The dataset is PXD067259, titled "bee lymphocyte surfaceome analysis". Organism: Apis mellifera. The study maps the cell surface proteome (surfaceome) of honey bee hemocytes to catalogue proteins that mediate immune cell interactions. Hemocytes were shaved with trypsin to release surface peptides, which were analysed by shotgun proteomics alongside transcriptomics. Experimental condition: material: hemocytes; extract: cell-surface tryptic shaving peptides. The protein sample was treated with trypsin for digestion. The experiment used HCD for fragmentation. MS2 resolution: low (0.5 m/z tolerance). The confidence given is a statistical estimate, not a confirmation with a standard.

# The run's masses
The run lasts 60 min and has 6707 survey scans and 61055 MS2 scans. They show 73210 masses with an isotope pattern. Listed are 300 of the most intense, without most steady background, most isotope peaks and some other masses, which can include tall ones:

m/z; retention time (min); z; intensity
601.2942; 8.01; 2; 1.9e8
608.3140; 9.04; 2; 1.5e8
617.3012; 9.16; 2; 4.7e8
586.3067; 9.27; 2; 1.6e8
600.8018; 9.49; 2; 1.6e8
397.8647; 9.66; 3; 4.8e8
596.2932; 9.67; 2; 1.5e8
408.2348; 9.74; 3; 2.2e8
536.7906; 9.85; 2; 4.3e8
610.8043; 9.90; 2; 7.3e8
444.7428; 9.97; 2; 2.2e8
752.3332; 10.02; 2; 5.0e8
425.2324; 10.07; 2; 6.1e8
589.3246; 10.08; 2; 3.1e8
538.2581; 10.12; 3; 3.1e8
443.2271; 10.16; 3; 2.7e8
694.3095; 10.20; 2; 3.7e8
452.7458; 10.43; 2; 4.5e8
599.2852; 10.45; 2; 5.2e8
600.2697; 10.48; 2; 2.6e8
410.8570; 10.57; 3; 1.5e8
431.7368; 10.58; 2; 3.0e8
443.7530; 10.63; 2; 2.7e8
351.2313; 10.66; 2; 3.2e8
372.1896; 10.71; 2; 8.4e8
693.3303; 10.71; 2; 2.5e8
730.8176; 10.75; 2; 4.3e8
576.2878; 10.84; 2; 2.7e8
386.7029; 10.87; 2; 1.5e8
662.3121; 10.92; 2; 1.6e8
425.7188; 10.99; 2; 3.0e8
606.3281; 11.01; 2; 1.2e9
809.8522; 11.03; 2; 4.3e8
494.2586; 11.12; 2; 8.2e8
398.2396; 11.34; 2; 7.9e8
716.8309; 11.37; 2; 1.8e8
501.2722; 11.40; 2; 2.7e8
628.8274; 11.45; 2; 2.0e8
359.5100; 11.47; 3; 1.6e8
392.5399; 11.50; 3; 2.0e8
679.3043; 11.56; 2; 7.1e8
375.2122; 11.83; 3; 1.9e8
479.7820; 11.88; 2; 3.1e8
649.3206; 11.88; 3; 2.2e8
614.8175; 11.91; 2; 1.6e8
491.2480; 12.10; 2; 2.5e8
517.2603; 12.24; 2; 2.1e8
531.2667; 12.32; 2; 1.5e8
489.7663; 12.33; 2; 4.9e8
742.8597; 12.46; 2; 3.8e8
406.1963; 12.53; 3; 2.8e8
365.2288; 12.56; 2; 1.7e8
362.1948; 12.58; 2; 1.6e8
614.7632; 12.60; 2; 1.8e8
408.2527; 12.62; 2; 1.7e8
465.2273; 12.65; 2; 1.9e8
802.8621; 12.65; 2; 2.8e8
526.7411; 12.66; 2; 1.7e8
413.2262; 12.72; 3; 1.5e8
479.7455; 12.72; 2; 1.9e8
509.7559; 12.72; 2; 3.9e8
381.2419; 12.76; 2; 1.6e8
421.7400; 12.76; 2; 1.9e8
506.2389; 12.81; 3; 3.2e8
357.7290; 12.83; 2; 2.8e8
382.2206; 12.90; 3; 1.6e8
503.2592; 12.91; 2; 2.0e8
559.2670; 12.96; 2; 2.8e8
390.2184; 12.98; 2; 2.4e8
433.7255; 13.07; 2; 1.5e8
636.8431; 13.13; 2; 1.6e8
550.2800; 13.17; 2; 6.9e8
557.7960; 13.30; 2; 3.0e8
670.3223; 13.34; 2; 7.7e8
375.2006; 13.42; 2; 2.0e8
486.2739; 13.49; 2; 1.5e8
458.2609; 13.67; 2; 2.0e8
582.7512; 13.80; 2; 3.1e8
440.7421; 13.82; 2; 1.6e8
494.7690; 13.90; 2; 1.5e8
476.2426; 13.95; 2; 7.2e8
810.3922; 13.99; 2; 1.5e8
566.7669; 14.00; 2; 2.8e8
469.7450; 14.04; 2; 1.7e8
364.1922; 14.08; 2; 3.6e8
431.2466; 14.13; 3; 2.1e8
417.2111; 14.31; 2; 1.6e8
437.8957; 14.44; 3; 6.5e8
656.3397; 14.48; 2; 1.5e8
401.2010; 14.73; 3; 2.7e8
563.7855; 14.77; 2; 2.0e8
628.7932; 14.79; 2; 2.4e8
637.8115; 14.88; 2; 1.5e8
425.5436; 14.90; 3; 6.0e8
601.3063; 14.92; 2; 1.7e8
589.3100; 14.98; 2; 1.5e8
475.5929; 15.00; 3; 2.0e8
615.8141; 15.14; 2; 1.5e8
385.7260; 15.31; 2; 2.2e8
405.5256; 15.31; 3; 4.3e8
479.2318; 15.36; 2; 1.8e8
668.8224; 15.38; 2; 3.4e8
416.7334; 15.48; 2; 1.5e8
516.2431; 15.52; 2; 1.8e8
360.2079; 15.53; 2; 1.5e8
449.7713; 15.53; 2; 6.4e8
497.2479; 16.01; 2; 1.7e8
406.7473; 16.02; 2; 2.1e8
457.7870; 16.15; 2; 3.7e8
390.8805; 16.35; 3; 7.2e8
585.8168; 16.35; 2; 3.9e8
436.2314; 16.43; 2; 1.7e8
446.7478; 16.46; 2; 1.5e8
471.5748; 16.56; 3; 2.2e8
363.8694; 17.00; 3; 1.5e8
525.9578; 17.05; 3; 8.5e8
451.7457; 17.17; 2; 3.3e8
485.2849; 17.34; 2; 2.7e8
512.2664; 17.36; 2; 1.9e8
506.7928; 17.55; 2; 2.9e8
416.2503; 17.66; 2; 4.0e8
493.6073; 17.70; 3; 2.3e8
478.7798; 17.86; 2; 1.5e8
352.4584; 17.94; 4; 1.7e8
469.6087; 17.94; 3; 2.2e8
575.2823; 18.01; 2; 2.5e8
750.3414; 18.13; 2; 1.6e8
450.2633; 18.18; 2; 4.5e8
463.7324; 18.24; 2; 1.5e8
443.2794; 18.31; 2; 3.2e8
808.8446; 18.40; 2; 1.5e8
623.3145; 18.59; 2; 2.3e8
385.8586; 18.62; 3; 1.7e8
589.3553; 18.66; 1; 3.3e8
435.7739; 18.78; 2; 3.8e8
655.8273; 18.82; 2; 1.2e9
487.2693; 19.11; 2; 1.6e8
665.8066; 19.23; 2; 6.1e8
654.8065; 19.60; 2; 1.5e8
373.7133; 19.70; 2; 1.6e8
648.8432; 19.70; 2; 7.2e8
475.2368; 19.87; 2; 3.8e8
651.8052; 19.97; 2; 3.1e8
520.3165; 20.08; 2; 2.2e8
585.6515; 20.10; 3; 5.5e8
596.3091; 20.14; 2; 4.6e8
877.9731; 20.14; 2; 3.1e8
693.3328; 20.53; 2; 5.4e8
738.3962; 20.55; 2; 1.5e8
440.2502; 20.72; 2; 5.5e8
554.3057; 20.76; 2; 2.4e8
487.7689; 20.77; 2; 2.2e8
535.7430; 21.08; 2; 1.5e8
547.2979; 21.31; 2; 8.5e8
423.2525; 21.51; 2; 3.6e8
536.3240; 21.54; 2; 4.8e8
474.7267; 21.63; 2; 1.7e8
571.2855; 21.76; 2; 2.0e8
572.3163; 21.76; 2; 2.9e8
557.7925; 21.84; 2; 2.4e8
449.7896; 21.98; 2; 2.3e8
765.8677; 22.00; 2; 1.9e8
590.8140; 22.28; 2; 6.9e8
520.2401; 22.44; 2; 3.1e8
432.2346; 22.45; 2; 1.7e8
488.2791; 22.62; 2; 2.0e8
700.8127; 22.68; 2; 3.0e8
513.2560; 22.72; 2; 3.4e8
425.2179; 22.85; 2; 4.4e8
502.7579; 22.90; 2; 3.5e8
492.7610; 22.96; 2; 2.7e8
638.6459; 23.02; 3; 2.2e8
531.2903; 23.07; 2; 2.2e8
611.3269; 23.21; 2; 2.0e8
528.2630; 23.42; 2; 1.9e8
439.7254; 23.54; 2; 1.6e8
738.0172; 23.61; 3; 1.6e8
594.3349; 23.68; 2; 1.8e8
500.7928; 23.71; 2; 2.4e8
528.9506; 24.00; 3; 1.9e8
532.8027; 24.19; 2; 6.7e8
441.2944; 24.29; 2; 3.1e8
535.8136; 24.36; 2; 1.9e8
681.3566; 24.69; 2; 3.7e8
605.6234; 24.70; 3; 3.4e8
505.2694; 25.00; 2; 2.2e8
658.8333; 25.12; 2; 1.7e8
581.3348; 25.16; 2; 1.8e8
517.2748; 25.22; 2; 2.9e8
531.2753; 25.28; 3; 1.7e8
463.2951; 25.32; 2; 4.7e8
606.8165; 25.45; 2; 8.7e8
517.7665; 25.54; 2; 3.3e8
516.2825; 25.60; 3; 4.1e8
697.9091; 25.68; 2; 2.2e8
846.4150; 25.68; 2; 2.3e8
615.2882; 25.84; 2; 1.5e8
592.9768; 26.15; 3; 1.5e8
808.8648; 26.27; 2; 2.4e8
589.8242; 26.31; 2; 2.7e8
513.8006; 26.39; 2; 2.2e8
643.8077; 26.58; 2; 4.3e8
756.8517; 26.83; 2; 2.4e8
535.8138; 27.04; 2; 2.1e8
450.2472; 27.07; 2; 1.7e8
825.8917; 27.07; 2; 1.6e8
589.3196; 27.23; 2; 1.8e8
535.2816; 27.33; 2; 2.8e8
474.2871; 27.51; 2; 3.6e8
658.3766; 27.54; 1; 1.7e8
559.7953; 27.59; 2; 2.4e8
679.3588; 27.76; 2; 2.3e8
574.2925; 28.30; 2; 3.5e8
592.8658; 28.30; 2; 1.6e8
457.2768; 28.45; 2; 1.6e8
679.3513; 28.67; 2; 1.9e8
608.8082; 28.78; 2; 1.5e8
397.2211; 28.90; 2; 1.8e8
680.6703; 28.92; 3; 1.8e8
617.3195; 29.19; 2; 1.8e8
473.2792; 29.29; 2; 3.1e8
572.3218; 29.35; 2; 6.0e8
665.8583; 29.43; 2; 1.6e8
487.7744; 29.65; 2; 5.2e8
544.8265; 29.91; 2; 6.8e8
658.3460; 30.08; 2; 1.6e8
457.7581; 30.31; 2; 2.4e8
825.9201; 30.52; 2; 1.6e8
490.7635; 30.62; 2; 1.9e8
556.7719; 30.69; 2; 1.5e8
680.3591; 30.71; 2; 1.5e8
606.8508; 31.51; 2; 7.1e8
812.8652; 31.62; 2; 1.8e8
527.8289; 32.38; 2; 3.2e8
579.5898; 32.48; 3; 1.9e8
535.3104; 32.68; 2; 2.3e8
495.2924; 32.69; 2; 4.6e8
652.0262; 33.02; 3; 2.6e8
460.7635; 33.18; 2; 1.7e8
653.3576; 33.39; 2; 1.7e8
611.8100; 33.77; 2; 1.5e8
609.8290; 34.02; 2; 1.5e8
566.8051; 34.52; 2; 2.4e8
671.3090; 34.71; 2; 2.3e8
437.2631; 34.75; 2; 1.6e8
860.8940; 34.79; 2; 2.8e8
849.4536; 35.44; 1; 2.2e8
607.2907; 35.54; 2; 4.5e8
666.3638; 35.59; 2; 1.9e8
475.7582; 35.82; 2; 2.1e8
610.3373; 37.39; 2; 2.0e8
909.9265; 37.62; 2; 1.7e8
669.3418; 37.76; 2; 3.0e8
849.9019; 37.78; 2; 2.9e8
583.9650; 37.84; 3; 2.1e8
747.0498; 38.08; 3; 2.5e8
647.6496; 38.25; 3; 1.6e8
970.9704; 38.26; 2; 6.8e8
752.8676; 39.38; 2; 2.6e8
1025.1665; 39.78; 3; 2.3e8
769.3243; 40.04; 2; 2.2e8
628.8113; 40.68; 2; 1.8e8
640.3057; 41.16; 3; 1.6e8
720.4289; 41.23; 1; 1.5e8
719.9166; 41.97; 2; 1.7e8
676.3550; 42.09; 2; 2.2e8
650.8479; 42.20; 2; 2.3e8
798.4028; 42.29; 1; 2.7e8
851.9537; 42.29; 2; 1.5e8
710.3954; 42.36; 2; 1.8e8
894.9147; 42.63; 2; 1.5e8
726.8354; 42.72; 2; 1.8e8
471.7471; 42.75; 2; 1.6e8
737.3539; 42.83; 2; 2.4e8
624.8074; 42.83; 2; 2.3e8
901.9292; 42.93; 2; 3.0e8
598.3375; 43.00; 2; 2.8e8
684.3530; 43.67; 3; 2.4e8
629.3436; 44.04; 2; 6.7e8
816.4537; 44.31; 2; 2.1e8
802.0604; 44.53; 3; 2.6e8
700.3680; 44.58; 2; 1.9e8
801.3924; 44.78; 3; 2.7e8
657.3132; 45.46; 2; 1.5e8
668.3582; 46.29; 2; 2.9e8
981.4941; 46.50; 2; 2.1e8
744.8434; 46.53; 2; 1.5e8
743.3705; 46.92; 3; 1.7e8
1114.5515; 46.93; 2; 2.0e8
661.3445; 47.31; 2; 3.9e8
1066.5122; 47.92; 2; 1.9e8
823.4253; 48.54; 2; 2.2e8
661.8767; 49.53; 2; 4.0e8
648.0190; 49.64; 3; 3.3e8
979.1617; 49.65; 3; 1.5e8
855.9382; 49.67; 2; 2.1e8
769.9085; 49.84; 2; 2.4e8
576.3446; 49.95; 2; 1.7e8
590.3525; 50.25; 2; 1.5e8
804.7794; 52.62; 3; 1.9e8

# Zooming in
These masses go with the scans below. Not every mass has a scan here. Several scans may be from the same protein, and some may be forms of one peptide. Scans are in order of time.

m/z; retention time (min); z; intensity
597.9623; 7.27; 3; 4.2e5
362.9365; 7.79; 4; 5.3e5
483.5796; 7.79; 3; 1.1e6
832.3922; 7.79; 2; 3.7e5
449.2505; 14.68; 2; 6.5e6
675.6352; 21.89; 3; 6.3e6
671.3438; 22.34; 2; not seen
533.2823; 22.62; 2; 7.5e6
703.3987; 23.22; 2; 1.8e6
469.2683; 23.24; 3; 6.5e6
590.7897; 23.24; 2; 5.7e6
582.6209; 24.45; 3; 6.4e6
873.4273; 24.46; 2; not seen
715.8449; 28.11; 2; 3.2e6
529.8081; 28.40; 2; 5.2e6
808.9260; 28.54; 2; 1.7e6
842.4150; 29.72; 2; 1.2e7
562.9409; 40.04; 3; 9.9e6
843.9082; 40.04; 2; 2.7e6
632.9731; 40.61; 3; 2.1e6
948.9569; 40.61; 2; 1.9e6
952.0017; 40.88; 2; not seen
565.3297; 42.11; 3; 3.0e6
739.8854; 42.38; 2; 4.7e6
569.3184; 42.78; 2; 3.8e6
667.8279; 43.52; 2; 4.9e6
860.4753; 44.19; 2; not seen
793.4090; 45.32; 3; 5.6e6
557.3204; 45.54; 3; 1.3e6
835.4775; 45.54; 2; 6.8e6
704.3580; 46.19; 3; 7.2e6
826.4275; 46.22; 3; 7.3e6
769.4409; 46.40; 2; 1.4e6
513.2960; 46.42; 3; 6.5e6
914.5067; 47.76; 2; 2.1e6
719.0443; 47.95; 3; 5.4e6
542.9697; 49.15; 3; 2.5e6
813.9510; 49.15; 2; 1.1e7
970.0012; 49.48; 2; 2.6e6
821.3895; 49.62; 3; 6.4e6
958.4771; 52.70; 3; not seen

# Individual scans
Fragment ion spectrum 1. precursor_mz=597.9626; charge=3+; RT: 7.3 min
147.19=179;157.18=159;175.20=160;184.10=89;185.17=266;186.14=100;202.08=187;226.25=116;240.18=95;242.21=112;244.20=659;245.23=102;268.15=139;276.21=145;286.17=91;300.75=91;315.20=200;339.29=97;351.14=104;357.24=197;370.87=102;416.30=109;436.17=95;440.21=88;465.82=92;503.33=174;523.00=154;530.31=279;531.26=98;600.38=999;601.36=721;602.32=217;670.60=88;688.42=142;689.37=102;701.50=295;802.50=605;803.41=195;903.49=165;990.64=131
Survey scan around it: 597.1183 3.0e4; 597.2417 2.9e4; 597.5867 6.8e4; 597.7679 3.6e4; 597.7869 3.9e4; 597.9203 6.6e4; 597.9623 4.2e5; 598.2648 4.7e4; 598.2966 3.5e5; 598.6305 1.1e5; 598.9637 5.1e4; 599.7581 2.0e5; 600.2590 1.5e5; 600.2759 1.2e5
Possible identities:
  KADGSAASNSTTTPSTAPK 99%
Matched peaks: 600.38 = y6; 244.20 = y2; 802.50 = y8; 701.50 = y7; 530.31 = b6; 315.20 = b3 or y3; 803.41 = y8 isotope; 147.19 = y1; 503.33 = y5; 903.49 = y9; 688.42 = b8; 990.64 = y10 or b11; 226.25 = y2-H2O; 416.30 = y4; 531.26 = b6 isotope; 300.75 = y6++

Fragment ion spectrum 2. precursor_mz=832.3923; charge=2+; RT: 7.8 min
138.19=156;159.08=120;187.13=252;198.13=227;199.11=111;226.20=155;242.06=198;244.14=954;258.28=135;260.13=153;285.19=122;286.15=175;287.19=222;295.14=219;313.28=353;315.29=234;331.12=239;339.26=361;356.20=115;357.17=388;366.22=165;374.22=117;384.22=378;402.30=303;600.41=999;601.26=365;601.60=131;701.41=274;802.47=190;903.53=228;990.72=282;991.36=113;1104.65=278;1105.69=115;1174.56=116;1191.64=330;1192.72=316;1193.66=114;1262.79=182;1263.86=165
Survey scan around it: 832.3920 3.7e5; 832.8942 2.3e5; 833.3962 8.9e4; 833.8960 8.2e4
Relative to scan 1, this peptide measures about 128.10 Da lighter. Shared peaks include scan 1's y6, y7, y8 and y9. Shifted by that mass: scan 1's b6 to 402.30 (b5 here).
Possible identities:
  ADGSAASNSTTTPSTAPK 99%
Matched peaks: 600.41 = y6; 244.14 = b3 or y2; 384.22 = b5-H2O; 601.26 = y6 isotope; 313.28 = b4-H2O; 1191.64 = y12; 402.30 = b5; 990.72 = y10; 1104.65 = y11; 701.41 = y7; 187.13 = b2; 331.12 = b4; 315.29 = y3; 903.53 = y9; 802.47 = y8; 1262.79 = y13; 1263.86 = y13 isotope; 226.20 = y2-H2O or b3-H2O; 159.08 = a2; 374.22 = a5; 1174.56 = y12-NH3; 1105.69 = y11 isotope

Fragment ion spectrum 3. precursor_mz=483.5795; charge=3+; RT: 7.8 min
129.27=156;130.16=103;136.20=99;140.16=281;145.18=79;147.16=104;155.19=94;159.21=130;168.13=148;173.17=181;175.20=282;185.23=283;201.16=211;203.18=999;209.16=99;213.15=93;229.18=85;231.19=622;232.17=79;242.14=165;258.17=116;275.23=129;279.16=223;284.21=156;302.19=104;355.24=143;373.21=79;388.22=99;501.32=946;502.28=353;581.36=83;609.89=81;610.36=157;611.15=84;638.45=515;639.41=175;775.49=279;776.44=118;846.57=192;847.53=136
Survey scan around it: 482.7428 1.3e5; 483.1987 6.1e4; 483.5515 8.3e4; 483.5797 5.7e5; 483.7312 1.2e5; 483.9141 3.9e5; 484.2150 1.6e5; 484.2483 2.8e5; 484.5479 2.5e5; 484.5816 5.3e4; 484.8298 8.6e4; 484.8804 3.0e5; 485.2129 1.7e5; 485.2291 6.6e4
Possible identities:
  TEATSIAHHPTQR 99%
Matched peaks: 203.18 = a2; 501.32 = y4; 231.19 = b2; 638.45 = y5; 502.28 = y4 isotope; 175.20 = y1; 775.49 = y6; 846.57 = y7; 639.41 = y5 isotope; 284.21 = b3-H2O; 776.44 = y6 isotope; 302.19 = b3; 388.22 = y6++; 213.15 = b2-H2O; 609.89 = y11++

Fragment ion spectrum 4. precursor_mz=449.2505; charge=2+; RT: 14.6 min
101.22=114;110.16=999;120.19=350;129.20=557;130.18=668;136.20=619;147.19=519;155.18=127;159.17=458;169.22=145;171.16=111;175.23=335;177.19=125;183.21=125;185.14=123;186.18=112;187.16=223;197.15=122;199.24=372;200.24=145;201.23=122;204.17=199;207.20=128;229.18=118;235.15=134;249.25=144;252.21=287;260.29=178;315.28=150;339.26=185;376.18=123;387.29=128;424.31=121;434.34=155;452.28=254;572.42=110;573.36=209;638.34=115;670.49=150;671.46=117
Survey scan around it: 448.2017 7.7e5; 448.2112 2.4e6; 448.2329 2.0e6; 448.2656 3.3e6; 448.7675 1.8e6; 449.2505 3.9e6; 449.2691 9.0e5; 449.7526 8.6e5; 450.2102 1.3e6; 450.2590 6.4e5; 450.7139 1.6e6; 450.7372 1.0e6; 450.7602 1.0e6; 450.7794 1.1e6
Possible identities:
  HNSLWLK 95%
Matched peaks: 130.18 = y1-NH3; 129.20 = y1-H2O; 147.19 = y1; 159.17 = Imm-W; 252.21 = b2; 452.28 = b4; 339.26 = b3; 260.29 = y2; 434.34 = b4-H2O; 235.15 = b2-NH3; 424.31 = a4; 638.34 = b5

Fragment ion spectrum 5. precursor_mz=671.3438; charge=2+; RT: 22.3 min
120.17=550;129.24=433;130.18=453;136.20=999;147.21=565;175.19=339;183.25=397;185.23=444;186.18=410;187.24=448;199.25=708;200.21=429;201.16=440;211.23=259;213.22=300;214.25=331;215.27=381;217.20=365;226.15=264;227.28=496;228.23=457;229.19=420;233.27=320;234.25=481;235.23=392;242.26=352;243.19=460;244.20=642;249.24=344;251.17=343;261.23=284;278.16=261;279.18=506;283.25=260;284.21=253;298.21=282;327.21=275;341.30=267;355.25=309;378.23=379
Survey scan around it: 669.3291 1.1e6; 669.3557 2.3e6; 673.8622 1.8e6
Possible identities:
  LLQIHENPYSQ 30%
Matched peaks: 136.20 = Imm-Y; 199.25 = a2; 147.21 = y1; 227.28 = b2; 234.25 = y2; 355.25 = b3; 327.21 = a3

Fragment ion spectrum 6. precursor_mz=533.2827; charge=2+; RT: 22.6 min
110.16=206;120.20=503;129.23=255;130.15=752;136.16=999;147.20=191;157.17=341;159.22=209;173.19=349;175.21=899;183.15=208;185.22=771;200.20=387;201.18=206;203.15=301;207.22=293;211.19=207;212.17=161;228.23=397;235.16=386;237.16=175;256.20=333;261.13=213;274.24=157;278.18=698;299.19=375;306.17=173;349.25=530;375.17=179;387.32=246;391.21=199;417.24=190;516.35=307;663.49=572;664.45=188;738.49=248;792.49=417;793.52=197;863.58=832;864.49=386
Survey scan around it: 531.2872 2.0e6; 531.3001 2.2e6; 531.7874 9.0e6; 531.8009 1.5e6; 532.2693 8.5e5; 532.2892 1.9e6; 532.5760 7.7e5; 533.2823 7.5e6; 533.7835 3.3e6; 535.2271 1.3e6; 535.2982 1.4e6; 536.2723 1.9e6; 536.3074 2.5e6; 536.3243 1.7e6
Possible identities:
  TTAEFEIVR 99%
Matched peaks: 175.21 = y1 or a2; 863.58 = y7; 663.49 = y5; 120.20 = Imm-F; 792.49 = y6; 864.49 = y7 isotope; 157.17 = y1-H2O; 256.20 = b3-H2O or y2-H2O; 516.35 = y4; 203.15 = b2; 387.32 = y3; 793.52 = y6 isotope; 664.45 = y5 isotope; 274.24 = b3 or y2

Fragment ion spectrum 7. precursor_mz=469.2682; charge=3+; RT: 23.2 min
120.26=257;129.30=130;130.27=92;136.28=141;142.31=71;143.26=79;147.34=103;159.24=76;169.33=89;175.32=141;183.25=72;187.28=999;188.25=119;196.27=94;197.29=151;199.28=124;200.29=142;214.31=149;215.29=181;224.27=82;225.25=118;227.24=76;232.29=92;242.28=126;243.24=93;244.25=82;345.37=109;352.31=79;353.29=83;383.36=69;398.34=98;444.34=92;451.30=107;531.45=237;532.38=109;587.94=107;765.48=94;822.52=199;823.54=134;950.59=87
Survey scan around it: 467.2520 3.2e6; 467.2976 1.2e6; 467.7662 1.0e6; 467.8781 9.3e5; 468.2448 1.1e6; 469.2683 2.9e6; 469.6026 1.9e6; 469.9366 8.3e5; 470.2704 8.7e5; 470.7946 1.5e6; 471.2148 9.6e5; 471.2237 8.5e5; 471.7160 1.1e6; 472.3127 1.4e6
Possible identities:
  TIQLQGPHSVIGR 99%
Matched peaks: 187.28 = a2; 531.45 = y5; 822.52 = y8; 215.29 = b2; 197.29 = b2-H2O; 175.32 = y1; 823.54 = y8 isotope; 345.37 = y3; 398.34 = y11+++; 765.48 = y7; 232.29 = y2; 444.34 = y4; 950.59 = y9; 383.36 = y7++

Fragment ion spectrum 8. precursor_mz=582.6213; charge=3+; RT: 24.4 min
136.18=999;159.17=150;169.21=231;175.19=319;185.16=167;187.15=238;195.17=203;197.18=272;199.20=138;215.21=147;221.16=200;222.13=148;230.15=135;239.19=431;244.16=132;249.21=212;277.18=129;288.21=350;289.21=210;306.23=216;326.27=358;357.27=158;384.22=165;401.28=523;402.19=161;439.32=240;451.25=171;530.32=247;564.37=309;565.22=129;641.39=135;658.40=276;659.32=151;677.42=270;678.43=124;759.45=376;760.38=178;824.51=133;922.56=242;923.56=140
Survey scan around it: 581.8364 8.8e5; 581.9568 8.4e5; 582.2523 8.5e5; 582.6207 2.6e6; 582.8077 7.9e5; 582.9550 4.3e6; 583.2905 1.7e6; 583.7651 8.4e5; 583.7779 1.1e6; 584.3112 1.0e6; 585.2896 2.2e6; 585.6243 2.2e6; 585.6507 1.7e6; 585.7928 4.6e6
Possible identities:
  THPVEIFYTQEPER 99%
Matched peaks: 136.18 = Imm-Y; 401.28 = y3; 239.19 = b2; 759.45 = y6; 175.19 = y1; 564.37 = b5; 658.40 = y5; 677.42 = b6; 530.32 = y4; 922.56 = y7; 221.16 = b2-H2O; 760.38 = y6 isotope; 384.22 = y3-NH3; 402.19 = y3 isotope; 659.32 = y5 isotope; 923.56 = y7 isotope; 641.39 = y5-NH3; 824.51 = b7; 565.22 = b5 isotope; 678.43 = b6 isotope

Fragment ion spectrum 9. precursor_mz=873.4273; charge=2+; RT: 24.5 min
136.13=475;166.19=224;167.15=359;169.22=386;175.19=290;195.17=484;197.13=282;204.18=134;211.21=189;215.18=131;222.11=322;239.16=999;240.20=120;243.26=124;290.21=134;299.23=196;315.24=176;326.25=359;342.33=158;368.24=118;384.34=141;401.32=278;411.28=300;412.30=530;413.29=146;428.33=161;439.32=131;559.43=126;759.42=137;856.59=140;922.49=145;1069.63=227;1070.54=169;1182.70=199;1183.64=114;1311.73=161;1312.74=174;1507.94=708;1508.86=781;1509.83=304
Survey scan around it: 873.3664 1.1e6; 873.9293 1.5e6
Same neutral mass as scan 8, at another charge and at about the same time. The peaks in common include that scan's b2, y1, y3, y6 and y7.
Possible identities:
  THPVEIFYTQEPER 99%
Matched peaks: 239.16 = b2; 1508.86 = y12 isotope; 1507.94 = y12; 136.13 = Imm-Y; 175.19 = y1; 401.32 = y3; 1069.63 = y8; 1182.70 = y9; 211.21 = a2; 1070.54 = y8 isotope; 1311.73 = y10; 922.49 = y7; 384.34 = y3-NH3; 759.42 = y6; 1183.64 = y9 isotope

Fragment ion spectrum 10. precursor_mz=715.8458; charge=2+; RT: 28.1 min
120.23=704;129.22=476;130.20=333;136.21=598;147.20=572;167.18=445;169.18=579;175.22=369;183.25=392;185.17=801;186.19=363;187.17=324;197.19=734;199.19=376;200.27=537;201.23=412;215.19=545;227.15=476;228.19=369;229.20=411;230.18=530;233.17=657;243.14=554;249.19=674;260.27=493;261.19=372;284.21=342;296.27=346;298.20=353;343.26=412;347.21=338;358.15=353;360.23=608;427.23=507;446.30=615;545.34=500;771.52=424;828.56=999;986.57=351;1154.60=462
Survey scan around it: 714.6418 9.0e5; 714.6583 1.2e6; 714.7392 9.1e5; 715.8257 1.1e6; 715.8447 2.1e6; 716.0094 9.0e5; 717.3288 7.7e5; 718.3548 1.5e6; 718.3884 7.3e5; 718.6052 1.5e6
Possible identities:
  EMDNLGPEVGELK 99%
Matched peaks: 828.56 = y8; 233.17 = a2; 446.30 = y4; 147.20 = y1; 243.14 = b2-H2O; 545.34 = y5; 260.27 = y2; 129.22 = y1-H2O; 771.52 = y7; 358.15 = b3-H2O

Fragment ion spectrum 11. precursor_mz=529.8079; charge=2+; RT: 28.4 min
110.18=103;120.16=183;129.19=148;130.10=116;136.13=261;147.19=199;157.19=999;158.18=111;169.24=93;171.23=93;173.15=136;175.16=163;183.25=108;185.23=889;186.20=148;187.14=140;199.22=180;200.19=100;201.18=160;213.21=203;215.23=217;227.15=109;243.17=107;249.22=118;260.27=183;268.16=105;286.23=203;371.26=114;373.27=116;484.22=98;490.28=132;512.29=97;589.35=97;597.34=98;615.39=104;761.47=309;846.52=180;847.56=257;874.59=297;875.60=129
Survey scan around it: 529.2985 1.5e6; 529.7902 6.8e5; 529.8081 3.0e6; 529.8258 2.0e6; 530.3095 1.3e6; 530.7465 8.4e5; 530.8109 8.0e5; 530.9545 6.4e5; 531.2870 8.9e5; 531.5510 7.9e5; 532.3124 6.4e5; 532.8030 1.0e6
Possible identities:
  AILGDVTEIK 98%
Matched peaks: 157.19 = a2; 185.23 = b2; 761.47 = y7; 874.59 = y8; 147.19 = y1; 260.27 = y2; 129.19 = y1-H2O; 490.28 = y4; 875.60 = y8 isotope; 371.26 = y3-H2O; 589.35 = y5

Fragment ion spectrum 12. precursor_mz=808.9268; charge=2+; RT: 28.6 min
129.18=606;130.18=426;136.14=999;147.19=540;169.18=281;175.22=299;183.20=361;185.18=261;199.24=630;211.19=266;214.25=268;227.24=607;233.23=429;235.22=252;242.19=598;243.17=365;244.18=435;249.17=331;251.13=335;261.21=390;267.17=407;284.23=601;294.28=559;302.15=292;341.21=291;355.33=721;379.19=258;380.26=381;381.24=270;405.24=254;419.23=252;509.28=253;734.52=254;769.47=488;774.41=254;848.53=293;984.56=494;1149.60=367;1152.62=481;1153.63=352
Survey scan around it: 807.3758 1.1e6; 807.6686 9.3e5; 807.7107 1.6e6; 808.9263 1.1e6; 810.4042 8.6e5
Possible identities:
  LLQIHENPYSQFK 99%
Matched peaks: 136.14 = Imm-Y; 355.33 = b3; 199.24 = a2; 227.24 = b2; 129.18 = y1-H2O; 294.28 = y2; 147.19 = y1; 769.47 = y6; 1149.60 = y9; 848.53 = b7; 734.52 = b6; 405.24 = y3-NH3; 509.28 = y4

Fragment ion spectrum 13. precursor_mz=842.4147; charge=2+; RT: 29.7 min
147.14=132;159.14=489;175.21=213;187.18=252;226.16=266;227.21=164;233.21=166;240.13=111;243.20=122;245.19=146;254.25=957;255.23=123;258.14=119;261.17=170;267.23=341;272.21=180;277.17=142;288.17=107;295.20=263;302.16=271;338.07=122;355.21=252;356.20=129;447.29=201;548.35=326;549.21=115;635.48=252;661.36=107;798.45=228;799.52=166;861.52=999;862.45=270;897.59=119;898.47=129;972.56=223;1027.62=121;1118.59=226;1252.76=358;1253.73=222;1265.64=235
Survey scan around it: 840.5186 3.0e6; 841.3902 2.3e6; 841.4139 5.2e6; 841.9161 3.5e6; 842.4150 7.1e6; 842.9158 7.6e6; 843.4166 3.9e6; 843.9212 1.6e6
Possible identities:
  GTIFFEQPESTNSVK 99%
Matched peaks: 861.52 = y8; 254.25 = b3-H2O; 159.14 = b2; 548.35 = y5; 862.45 = y8 isotope; 635.48 = y6; 1265.64 = y11; 1118.59 = y10; 972.56 = y9-NH3; 447.29 = y4; 272.21 = b3; 147.14 = y1; 549.21 = y5 isotope

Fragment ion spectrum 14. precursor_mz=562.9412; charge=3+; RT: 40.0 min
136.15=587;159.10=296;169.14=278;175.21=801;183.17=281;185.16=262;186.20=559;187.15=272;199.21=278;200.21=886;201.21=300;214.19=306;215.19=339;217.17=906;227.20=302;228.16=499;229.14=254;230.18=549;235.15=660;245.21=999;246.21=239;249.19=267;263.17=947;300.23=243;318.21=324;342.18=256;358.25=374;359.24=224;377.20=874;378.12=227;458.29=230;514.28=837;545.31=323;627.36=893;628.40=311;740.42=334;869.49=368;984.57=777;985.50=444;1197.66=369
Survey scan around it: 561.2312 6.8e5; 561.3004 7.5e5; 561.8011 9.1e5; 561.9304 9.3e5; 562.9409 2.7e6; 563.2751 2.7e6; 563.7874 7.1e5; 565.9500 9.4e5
Possible identities:
  FDNINVDEILHSDR 99%
Matched peaks: 263.17 = b2; 627.36 = y5; 377.20 = y3 or b3; 514.28 = y4; 175.21 = y1; 984.57 = y8; 235.15 = a2; 985.50 = y8 isotope; 1197.66 = y10; 869.49 = y7; 740.42 = y6; 628.40 = y5 isotope

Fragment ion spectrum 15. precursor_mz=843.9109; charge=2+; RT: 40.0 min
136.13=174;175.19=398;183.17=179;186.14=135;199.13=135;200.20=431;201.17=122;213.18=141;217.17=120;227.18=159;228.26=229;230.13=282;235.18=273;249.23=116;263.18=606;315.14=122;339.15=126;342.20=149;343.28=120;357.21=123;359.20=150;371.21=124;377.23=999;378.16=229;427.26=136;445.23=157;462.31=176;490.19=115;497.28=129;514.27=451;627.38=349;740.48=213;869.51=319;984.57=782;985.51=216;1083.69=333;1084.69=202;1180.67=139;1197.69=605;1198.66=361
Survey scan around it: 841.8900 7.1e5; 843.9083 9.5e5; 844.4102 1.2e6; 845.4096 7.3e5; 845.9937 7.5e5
The same neutral mass as scan 14, in a different charge state and at about the same time. The peaks in common include scan 14's b2, y1, y4, y5, y6, y7, y8 and y10.
Possible identities:
  FDNINVDEILHSDR 98%
Matched peaks: 377.23 = y3 or b3; 984.57 = y8; 263.18 = b2; 1197.69 = y10; 514.27 = y4; 175.19 = y1; 1198.66 = y10 isotope; 627.38 = y5; 1083.69 = y9; 869.51 = y7; 235.18 = a2; 985.51 = y8 isotope; 740.48 = y6; 1084.69 = y9 isotope; 462.31 = a4; 359.20 = b3-H2O or y3-H2O; 1180.67 = y10-NH3; 497.28 = y4-NH3; 490.19 = b4

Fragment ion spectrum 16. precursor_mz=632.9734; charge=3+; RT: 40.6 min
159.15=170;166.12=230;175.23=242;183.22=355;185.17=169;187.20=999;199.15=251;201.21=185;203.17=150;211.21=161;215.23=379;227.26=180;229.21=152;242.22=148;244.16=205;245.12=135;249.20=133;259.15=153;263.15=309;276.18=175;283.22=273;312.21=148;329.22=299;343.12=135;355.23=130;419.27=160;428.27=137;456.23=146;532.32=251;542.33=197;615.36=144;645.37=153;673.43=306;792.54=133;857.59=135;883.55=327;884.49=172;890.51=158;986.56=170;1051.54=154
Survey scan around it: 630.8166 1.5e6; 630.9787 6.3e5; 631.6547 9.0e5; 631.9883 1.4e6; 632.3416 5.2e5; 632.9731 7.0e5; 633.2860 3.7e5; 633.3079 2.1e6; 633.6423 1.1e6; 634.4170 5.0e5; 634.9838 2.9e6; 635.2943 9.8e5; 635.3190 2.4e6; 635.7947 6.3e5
Possible identities:
  FQQYFDNAPLMNVPGR 90%
Matched peaks: 883.55 = y8; 673.43 = y6; 329.22 = y3; 175.23 = y1; 542.33 = y5; 276.18 = b2; 884.49 = y8 isotope; 1051.54 = y10-NH3; 259.15 = b2-NH3; 312.21 = y3-NH3; 428.27 = y4

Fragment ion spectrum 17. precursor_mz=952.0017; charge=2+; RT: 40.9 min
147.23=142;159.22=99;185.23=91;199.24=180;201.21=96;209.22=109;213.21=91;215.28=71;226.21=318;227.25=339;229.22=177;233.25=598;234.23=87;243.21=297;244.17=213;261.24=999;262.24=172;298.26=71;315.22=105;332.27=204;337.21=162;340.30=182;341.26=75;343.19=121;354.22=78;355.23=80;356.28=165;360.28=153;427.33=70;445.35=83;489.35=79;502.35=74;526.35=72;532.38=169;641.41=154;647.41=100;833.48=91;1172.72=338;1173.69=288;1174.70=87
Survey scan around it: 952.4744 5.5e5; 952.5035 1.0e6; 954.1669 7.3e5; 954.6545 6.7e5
Possible identities:
  FLVENKPELWDSLANK 99%
Matched peaks: 261.24 = y2 or b2; 233.25 = a2; 1172.72 = y10; 243.21 = b2-H2O or y2-H2O; 1173.69 = y10 isotope; 332.27 = y3 or a3; 532.38 = y5; 360.28 = b3; 147.23 = y1; 315.22 = y3-NH3; 647.41 = y6; 159.22 = Imm-W; 833.48 = y7; 445.35 = y4; 489.35 = b4; 427.33 = y4-H2O

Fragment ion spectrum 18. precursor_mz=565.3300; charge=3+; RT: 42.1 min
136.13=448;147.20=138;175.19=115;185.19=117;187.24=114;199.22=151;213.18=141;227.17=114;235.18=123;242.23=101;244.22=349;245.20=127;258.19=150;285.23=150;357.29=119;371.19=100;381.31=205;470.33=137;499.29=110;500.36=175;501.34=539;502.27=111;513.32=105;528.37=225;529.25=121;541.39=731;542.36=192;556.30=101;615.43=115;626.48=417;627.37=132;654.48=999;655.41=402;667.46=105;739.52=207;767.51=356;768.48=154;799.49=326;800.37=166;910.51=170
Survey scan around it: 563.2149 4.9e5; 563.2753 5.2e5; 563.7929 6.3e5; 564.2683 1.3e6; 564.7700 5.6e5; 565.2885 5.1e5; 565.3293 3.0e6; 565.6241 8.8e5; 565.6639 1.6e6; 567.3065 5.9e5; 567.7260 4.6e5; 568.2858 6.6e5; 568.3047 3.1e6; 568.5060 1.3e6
Possible identities:
  RAELALLQGTLFHPK 99%
Matched peaks: 654.48 = b6; 541.39 = b5; 626.48 = a6; 655.41 = b6 isotope; 767.51 = b7; 244.22 = y2; 799.49 = y7; 528.37 = y4; 381.31 = y3; 542.36 = b5 isotope; 910.51 = y8-NH3; 800.37 = y7 isotope; 768.48 = b7 isotope; 147.20 = y1; 470.33 = b4; 357.29 = b3; 227.17 = y2-NH3; 513.32 = y14+++ or a5

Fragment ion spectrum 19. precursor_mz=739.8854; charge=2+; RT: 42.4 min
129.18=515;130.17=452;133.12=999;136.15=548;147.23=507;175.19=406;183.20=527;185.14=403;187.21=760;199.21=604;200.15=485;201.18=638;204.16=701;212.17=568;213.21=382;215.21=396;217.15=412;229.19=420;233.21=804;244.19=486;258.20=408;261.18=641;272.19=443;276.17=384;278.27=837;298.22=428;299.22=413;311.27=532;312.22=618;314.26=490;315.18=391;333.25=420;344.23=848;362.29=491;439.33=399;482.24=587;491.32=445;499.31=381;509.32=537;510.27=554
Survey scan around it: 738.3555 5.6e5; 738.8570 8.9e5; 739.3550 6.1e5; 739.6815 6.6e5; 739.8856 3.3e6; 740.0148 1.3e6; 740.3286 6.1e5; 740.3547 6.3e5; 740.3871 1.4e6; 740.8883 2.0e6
Possible identities:
  FLTFIQSPNVQAN 75%
Matched peaks: 133.12 = y1; 344.23 = b3-H2O; 233.21 = a2; 204.16 = y2; 261.18 = b2; 509.32 = b4; 362.29 = b3; 491.32 = b4-H2O

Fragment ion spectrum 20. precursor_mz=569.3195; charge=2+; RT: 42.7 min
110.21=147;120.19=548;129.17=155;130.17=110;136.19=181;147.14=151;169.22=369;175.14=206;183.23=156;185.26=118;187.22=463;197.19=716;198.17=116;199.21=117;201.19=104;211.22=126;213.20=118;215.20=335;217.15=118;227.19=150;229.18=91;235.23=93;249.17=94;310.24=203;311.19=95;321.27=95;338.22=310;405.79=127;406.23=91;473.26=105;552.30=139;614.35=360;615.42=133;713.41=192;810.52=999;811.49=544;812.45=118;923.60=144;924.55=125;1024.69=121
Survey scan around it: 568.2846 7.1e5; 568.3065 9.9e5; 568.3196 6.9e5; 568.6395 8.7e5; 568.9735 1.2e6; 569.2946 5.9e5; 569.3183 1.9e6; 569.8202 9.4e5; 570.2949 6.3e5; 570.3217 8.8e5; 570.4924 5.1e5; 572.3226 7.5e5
Possible identities:
  ITLPVFEYR 99%
Matched peaks: 810.52 = y6; 197.19 = b2-H2O; 120.19 = Imm-F; 811.49 = y6 isotope; 187.22 = a2; 614.35 = y4; 215.20 = b2; 338.22 = y2; 175.14 = y1; 310.24 = b3-H2O; 713.41 = y5; 136.19 = Imm-Y; 923.60 = y7; 615.42 = y4 isotope; 405.79 = y6++; 1024.69 = y8; 321.27 = y2-NH3

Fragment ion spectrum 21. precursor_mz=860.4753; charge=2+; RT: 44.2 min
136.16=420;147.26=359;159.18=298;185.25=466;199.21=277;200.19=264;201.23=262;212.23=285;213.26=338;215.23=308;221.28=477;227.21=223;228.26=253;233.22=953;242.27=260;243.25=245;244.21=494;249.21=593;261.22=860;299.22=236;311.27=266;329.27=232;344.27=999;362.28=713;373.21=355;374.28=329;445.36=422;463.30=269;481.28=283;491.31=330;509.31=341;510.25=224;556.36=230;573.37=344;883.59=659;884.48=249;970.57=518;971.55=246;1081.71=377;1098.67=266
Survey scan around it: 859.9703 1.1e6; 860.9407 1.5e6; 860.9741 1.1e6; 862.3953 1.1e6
Possible identities:
  FLTFIQSPNVQANLK 99%
Matched peaks: 344.27 = b3-H2O; 233.22 = a2; 261.22 = b2; 362.28 = b3; 883.59 = y8; 970.57 = y9; 445.36 = y4; 147.26 = y1; 573.37 = y5; 509.31 = b4; 491.31 = b4-H2O; 481.28 = a4; 1098.67 = y10; 242.27 = y2-H2O; 884.48 = y8 isotope; 971.55 = y9 isotope; 556.36 = y5-NH3

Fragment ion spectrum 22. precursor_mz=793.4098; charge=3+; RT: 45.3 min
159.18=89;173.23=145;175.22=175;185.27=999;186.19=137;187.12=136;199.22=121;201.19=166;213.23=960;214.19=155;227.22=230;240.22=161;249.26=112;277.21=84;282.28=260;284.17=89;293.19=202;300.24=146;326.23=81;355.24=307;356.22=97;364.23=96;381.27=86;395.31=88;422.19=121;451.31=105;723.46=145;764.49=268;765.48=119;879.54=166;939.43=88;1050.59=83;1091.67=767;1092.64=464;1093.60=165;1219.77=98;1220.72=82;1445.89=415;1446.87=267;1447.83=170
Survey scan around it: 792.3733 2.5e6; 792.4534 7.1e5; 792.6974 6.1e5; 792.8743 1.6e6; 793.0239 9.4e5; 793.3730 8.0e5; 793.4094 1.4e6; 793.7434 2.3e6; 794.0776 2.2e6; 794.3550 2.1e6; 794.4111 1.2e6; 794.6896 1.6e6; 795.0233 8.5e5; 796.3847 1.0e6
Possible identities:
  VLVSLYEEPEKPDDALEYIR 90%
Matched peaks: 185.27 = a2; 213.23 = b2; 1091.67 = y9; 1092.64 = y9 isotope; 1445.89 = y12; 764.49 = y6; 1446.87 = y12 isotope; 175.22 = y1; 879.54 = y7; 723.46 = y12++; 765.48 = y6 isotope; 451.31 = y3; 1219.77 = y10; 381.27 = b4-H2O; 1220.72 = y10 isotope

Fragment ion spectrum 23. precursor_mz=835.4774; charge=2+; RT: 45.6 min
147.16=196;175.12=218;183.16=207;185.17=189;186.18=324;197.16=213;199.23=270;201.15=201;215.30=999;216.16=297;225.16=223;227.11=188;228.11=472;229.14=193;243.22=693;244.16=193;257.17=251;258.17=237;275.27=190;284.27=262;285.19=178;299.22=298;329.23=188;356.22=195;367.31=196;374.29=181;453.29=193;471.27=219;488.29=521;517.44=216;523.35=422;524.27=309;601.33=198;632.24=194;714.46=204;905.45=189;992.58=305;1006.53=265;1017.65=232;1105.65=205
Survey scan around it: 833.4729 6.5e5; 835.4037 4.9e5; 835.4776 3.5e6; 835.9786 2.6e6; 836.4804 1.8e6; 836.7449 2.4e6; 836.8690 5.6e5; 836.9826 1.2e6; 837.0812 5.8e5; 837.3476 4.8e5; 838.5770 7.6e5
Possible identities:
  ELLNALNTSLINVQK 99%
Matched peaks: 215.30 = a2; 243.22 = b2; 488.29 = y4; 523.35 = b5-H2O; 257.17 = y2-H2O; 225.16 = b2-H2O; 471.27 = y4-NH3; 714.46 = y6; 601.33 = y5; 147.16 = y1; 356.22 = b3; 453.29 = b4-NH3; 275.27 = y2; 374.29 = y3

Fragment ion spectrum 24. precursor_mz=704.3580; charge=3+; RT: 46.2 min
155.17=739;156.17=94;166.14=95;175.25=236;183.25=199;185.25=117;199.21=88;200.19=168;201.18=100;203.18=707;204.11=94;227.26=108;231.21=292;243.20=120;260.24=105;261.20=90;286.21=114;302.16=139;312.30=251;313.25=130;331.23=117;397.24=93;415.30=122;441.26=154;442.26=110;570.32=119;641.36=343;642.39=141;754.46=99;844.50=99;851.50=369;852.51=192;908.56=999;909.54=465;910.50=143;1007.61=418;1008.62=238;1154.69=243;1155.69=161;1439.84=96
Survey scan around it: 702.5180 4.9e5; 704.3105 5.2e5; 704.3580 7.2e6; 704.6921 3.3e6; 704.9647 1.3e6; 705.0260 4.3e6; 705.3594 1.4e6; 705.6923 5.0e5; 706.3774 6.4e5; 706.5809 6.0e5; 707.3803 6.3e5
Possible identities:
  VMAGALEGDLFVGPIAEEHR 99%
Matched peaks: 908.56 = y8; 203.18 = a2; 909.54 = y8 isotope; 1007.61 = y9; 851.50 = y7; 641.36 = y5; 231.21 = b2; 312.30 = y2; 1154.69 = y10; 1008.62 = y9 isotope; 175.25 = y1; 852.51 = y7 isotope; 1155.69 = y10 isotope; 441.26 = y3; 642.39 = y5 isotope; 302.16 = b3; 570.32 = y4; 331.23 = a4; 844.50 = b9; 754.46 = y6; 1439.84 = y13

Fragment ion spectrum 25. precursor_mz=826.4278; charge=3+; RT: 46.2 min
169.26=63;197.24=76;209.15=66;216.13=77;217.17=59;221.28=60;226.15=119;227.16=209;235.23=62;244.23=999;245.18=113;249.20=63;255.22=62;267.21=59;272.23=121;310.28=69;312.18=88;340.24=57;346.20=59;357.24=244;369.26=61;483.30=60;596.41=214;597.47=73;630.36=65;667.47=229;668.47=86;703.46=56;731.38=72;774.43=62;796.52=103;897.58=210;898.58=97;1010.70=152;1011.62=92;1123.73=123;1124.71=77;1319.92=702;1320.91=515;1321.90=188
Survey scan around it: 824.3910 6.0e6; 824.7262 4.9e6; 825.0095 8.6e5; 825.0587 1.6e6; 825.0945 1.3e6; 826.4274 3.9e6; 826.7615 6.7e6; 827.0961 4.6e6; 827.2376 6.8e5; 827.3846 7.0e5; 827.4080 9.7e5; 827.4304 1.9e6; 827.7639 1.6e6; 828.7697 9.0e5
Possible identities:
  DQLATFSEEHPVLLTEAPLNPR 90%
Matched peaks: 244.23 = b2; 1319.92 = y12; 1320.91 = y12 isotope; 357.24 = b3; 667.47 = y6; 596.41 = y5; 897.58 = y8; 227.16 = b2-NH3; 1010.70 = y9; 1123.73 = y10; 272.23 = y2; 226.15 = b2-H2O; 796.52 = y7; 898.58 = y8 isotope; 1011.62 = y9 isotope; 668.47 = y6 isotope; 1124.71 = y10 isotope; 216.13 = a2; 597.47 = y5 isotope; 255.22 = y2-NH3; 369.26 = y3-NH3; 340.24 = b3-NH3

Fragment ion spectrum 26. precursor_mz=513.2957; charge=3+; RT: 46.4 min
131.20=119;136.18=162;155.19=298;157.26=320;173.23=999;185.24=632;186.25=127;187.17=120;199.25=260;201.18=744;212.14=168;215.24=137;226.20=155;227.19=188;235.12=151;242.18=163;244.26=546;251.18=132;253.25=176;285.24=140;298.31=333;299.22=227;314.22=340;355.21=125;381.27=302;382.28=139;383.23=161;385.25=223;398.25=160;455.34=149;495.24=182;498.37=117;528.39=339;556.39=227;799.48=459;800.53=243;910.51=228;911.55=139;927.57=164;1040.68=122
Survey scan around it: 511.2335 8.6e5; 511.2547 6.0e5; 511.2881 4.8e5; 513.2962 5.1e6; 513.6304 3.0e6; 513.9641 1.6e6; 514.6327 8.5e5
Compared with scan 18, the neutral mass is about 156.10 Da lighter. The peaks in common include that scan's y2, y3, y4 and y7. Shifted by that mass: scan 18's b3 to 201.18 (b2 here), b4 to 314.22 (b3 here), b5 to 385.25 (b4 here), b6 to 498.37 (b5 here).
Possible identities:
  AELALLQGTLFHPK 99%
Matched peaks: 173.23 = a2; 201.18 = b2; 244.26 = y2; 799.48 = y7; 314.22 = b3; 528.39 = y4; 381.27 = y3; 800.53 = y7 isotope; 910.51 = y8-NH3; 385.25 = b4; 227.19 = y2-NH3; 927.57 = y8; 226.20 = y2-H2O; 455.34 = y8-H2O++; 911.55 = y8-NH3 isotope; 1040.68 = y9; 498.37 = b5

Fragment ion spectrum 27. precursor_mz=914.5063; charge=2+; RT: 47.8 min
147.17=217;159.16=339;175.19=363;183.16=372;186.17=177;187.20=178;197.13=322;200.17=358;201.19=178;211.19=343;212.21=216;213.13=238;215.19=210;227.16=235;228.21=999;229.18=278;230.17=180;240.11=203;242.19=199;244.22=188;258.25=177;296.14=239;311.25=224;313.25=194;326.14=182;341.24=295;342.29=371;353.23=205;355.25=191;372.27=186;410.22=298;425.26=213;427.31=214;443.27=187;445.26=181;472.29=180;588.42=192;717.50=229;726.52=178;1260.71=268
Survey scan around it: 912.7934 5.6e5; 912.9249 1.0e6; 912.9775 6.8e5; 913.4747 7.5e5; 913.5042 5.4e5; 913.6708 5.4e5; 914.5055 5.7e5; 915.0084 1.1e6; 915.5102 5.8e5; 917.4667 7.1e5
Possible identities:
  LNLGGITEVDVEVQTLK 90%
Matched peaks: 228.21 = b2; 200.17 = a2; 211.19 = b2-NH3; 341.24 = b3; 1260.71 = y11; 717.50 = y6; 147.17 = y1; 427.31 = a5; 242.19 = y2-H2O; 313.25 = a3; 588.42 = y5; 472.29 = y4-NH3

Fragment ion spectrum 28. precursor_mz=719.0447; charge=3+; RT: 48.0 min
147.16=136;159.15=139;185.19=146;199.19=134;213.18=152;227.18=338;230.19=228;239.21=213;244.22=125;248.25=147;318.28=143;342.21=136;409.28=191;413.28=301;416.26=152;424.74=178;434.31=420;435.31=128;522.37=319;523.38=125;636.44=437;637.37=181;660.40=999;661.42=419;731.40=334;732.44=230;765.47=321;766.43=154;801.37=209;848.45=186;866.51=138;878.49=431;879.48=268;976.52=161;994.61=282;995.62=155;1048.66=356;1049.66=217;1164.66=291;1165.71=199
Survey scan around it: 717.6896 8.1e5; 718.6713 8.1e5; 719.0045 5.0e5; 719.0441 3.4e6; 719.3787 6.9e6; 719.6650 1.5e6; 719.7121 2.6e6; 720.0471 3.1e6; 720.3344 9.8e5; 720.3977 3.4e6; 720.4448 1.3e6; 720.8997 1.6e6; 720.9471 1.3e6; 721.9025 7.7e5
Possible identities:
  HTIGLNETQLGIVAPEWM(+15.99)K at M+2 98%
Matched peaks: 636.44 = b6; 765.47 = b7; 522.37 = b5; 1164.66 = b11; 994.61 = b9; 239.21 = b2; 1165.71 = b11 isotope; 409.28 = b4; 848.45 = b8-H2O; 637.37 = b6 isotope; 976.52 = b9-H2O; 995.62 = b9 isotope; 766.43 = b7 isotope; 159.15 = Imm-W; 866.51 = b8; 147.16 = y1; 523.38 = b5 isotope

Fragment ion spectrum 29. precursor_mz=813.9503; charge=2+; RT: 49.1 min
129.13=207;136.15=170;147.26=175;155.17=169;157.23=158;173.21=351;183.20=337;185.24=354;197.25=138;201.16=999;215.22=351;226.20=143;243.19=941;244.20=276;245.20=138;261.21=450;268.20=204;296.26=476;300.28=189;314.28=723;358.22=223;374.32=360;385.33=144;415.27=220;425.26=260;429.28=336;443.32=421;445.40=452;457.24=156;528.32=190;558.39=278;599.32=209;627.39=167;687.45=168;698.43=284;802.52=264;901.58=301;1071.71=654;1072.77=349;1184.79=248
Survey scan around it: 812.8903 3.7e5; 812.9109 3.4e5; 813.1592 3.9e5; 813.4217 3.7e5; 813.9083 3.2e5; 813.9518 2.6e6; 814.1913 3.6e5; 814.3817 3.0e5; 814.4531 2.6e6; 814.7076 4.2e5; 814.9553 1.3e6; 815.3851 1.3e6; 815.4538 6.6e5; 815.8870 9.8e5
Possible identities:
  EALEIGLVDELALNK 99%
Matched peaks: 201.16 = b2; 243.19 = y2-H2O; 314.28 = b3; 1071.71 = y10; 296.26 = b3-H2O; 445.40 = y4; 261.21 = y2; 443.32 = b4; 374.32 = y3; 173.21 = a2; 1072.77 = y10 isotope; 183.20 = b2-H2O; 901.58 = y8; 558.39 = y5; 802.52 = y7; 425.26 = b4-H2O; 1184.79 = y11; 415.27 = a4; 129.13 = y1-H2O; 528.32 = a5; 147.26 = y1; 687.45 = y6

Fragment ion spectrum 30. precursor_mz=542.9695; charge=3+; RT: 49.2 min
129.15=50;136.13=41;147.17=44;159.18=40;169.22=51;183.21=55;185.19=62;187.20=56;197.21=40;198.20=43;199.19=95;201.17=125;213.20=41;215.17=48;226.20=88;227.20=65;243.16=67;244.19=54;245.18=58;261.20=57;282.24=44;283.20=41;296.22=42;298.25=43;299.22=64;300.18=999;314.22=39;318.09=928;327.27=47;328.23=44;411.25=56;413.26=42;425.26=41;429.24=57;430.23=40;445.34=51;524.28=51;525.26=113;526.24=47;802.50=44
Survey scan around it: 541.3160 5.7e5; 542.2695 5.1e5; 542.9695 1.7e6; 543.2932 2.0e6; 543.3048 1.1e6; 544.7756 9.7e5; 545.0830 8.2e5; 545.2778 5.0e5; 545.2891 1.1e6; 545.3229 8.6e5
The same neutral mass as scan 29, in a different charge state and at about the same time. The peaks in common include that scan's b2, b3, y1, y2, y4 and y7.
Possible identities:
  EALEIGLVDELALNK 90%
Matched peaks: 201.17 = b2; 243.16 = y2-H2O; 261.20 = y2; 183.21 = b2-H2O; 445.34 = y4; 129.15 = y1-H2O; 802.50 = y7; 147.17 = y1; 296.22 = b3-H2O; 425.26 = b4-H2O; 314.22 = b3

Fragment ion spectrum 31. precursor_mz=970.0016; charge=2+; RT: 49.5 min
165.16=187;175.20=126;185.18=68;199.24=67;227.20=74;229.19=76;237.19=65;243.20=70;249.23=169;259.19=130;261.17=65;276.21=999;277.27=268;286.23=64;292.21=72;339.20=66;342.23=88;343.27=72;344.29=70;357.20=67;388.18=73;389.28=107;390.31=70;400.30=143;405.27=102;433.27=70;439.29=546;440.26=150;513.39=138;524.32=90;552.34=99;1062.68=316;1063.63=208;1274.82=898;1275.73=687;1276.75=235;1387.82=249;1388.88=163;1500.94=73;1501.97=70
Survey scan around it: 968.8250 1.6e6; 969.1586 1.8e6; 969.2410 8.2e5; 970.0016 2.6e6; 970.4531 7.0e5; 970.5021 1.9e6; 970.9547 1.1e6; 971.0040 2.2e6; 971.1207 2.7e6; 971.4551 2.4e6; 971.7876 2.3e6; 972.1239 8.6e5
Possible identities:
  FQYILPDGSYLEIGPAR 99%
Matched peaks: 276.21 = b2; 1274.82 = y12; 1275.73 = y12 isotope; 439.29 = b3; 1062.68 = y10; 1387.82 = y13; 1063.63 = y10 isotope; 1388.88 = y13 isotope; 440.26 = b3 isotope; 400.30 = y4; 513.39 = y5; 259.19 = b2-NH3; 175.20 = y1; 552.34 = b4; 524.32 = a4; 229.19 = y2-NH3; 1500.94 = y14; 343.27 = y3; 1501.97 = y14 isotope

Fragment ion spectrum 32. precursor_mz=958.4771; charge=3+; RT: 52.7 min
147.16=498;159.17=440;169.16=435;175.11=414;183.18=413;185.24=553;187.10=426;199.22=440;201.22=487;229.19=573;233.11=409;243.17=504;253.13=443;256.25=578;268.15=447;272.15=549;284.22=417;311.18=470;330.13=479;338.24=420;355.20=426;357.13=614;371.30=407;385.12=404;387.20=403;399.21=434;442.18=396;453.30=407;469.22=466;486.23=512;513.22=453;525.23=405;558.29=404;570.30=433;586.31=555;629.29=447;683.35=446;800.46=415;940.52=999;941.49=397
Possible identities: not identified

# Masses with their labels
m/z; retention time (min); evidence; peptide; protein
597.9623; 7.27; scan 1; KADGSAASNSTTTPSTAPK; a variant or close relative of RNA helicase (A0A7M7G9G5)
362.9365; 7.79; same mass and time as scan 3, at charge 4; TEATSIAHHPTQR; RNA helicase (A0A7M7G9G5)
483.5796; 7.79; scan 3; TEATSIAHHPTQR; RNA helicase (A0A7M7G9G5)
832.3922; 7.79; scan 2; ADGSAASNSTTTPSTAPK; a variant or close relative of RNA helicase (A0A7M7G9G5)
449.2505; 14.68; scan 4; HNSLWLK; Enoyl-CoA delta isomerase 1, mitochondrial (A0A7M7R9Y8)
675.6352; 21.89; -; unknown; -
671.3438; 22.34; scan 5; LLQIHENPYSQ (only a guess); RNA helicase (A0A7M7G9G5), if the peptide is right
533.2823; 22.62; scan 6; TTAEFEIVR; Beta-centractin (A0A7M7TFU6)
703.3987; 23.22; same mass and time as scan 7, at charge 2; TIQLQGPHSVIGR; Superoxide dismutase [Cu-Zn] (A0A7M6UDS2)
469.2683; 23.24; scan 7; TIQLQGPHSVIGR; Superoxide dismutase [Cu-Zn] (A0A7M6UDS2)
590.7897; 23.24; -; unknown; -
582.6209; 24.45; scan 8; THPVEIFYTQEPER; RNA helicase (A0A7M7G9G5)
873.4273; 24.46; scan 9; THPVEIFYTQEPER; RNA helicase (A0A7M7G9G5)
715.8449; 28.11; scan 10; EMDNLGPEVGELK; RNA helicase (A0A7M7G9G5)
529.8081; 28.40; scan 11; AILGDVTEIK; RNA helicase (A0A7M7G9G5)
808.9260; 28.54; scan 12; LLQIHENPYSQFK; RNA helicase (A0A7M7G9G5)
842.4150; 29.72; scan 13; GTIFFEQPESTNSVK; Superoxide dismutase [Cu-Zn] (A0A7M6UDS2)
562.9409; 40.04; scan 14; FDNINVDEILHSDR; Uncharacterized protein (Q3LBA5)
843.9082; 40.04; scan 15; FDNINVDEILHSDR; Uncharacterized protein (Q3LBA5)
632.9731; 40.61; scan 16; FQQYFDNAPLMNVPGR; RNA helicase (A0A7M7G9G5)
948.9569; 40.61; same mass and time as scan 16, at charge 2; FQQYFDNAPLMNVPGR; RNA helicase (A0A7M7G9G5)
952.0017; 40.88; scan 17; FLVENKPELWDSLANK; Uncharacterized protein (Q3LBA5)
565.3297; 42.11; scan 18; RAELALLQGTLFHPK; Enoyl-CoA delta isomerase 1, mitochondrial (A0A7M7R9Y8)
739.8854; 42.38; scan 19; FLTFIQSPNVQAN (uncertain); Enoyl-CoA delta isomerase 1, mitochondrial (A0A7M7R9Y8), if the peptide is right
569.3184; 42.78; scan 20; ITLPVFEYR; RNA helicase (A0A7M7G9G5)
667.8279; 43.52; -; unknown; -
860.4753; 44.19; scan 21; FLTFIQSPNVQANLK; Enoyl-CoA delta isomerase 1, mitochondrial (A0A7M7R9Y8)
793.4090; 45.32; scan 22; VLVSLYEEPEKPDDALEYIR; c-Myc-binding protein isoform X1 (A0A7M7INY6)
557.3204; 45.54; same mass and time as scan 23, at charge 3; ELLNALNTSLINVQK; Enoyl-CoA delta isomerase 1, mitochondrial (A0A7M7R9Y8)
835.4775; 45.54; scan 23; ELLNALNTSLINVQK; Enoyl-CoA delta isomerase 1, mitochondrial (A0A7M7R9Y8)
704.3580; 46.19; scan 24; VMAGALEGDLFVGPIAEEHR; Beta-centractin (A0A7M7TFU6)
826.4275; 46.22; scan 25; DQLATFSEEHPVLLTEAPLNPR; Beta-centractin (A0A7M7TFU6)
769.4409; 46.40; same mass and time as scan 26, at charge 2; AELALLQGTLFHPK; Enoyl-CoA delta isomerase 1, mitochondrial (A0A7M7R9Y8)
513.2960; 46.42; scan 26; AELALLQGTLFHPK; Enoyl-CoA delta isomerase 1, mitochondrial (A0A7M7R9Y8)
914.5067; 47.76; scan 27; LNLGGITEVDVEVQTLK; c-Myc-binding protein isoform X1 (A0A7M7INY6)
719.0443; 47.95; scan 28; HTIGLNETQLGIVAPEWM(+15.99)K at M+2; Enoyl-CoA delta isomerase 1, mitochondrial (A0A7M7R9Y8)
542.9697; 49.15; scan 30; EALEIGLVDELALNK; Enoyl-CoA delta isomerase 1, mitochondrial (A0A7M7R9Y8)
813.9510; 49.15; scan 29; EALEIGLVDELALNK; Enoyl-CoA delta isomerase 1, mitochondrial (A0A7M7R9Y8)
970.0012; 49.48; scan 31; FQYILPDGSYLEIGPAR; Beta-centractin (A0A7M7TFU6)
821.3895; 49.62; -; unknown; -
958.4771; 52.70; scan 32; unknown; -

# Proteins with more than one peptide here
- Scans 1, 2, 3, 8, 9, 10, 11, 12, 16 and 20: 9 peptides of RNA helicase (551824, A0A7M7G9G5) or of its close relatives. Scan 5 may belong here too.
- Scans 4, 18, 21, 23, 26, 28, 29 and 30: 7 peptides of Enoyl-CoA delta isomerase 1, mitochondrial (LOC552000, A0A7M7R9Y8). These scans cover residues 52-66, 149-167, 178-207, 239-245 and 255-269 of its 280 residues. Scan 19 may belong here too.
- Scans 6, 24, 25 and 31: 4 peptides of Beta-centractin (551438, A0A7M7TFU6). These scans cover residues 47-66, 97-118, 207-215 and 239-255 of its 376 residues.
- Scans 7 and 13: 2 peptides of Superoxide dismutase [Cu-Zn] (409398, A0A7M6UDS2). These scans cover residues 14-28 and 101-113 of its 152 residues.
- Scans 14, 15 and 17: 2 peptides of Uncharacterized protein (Q3LBA5). These scans cover residues 29-42 and 93-108 of its 130 residues.
- Scans 22 and 27: 2 peptides of c-Myc-binding protein isoform X1 (551912, A0A7M7INY6). These scans cover residues 45-81 of its 108 residues.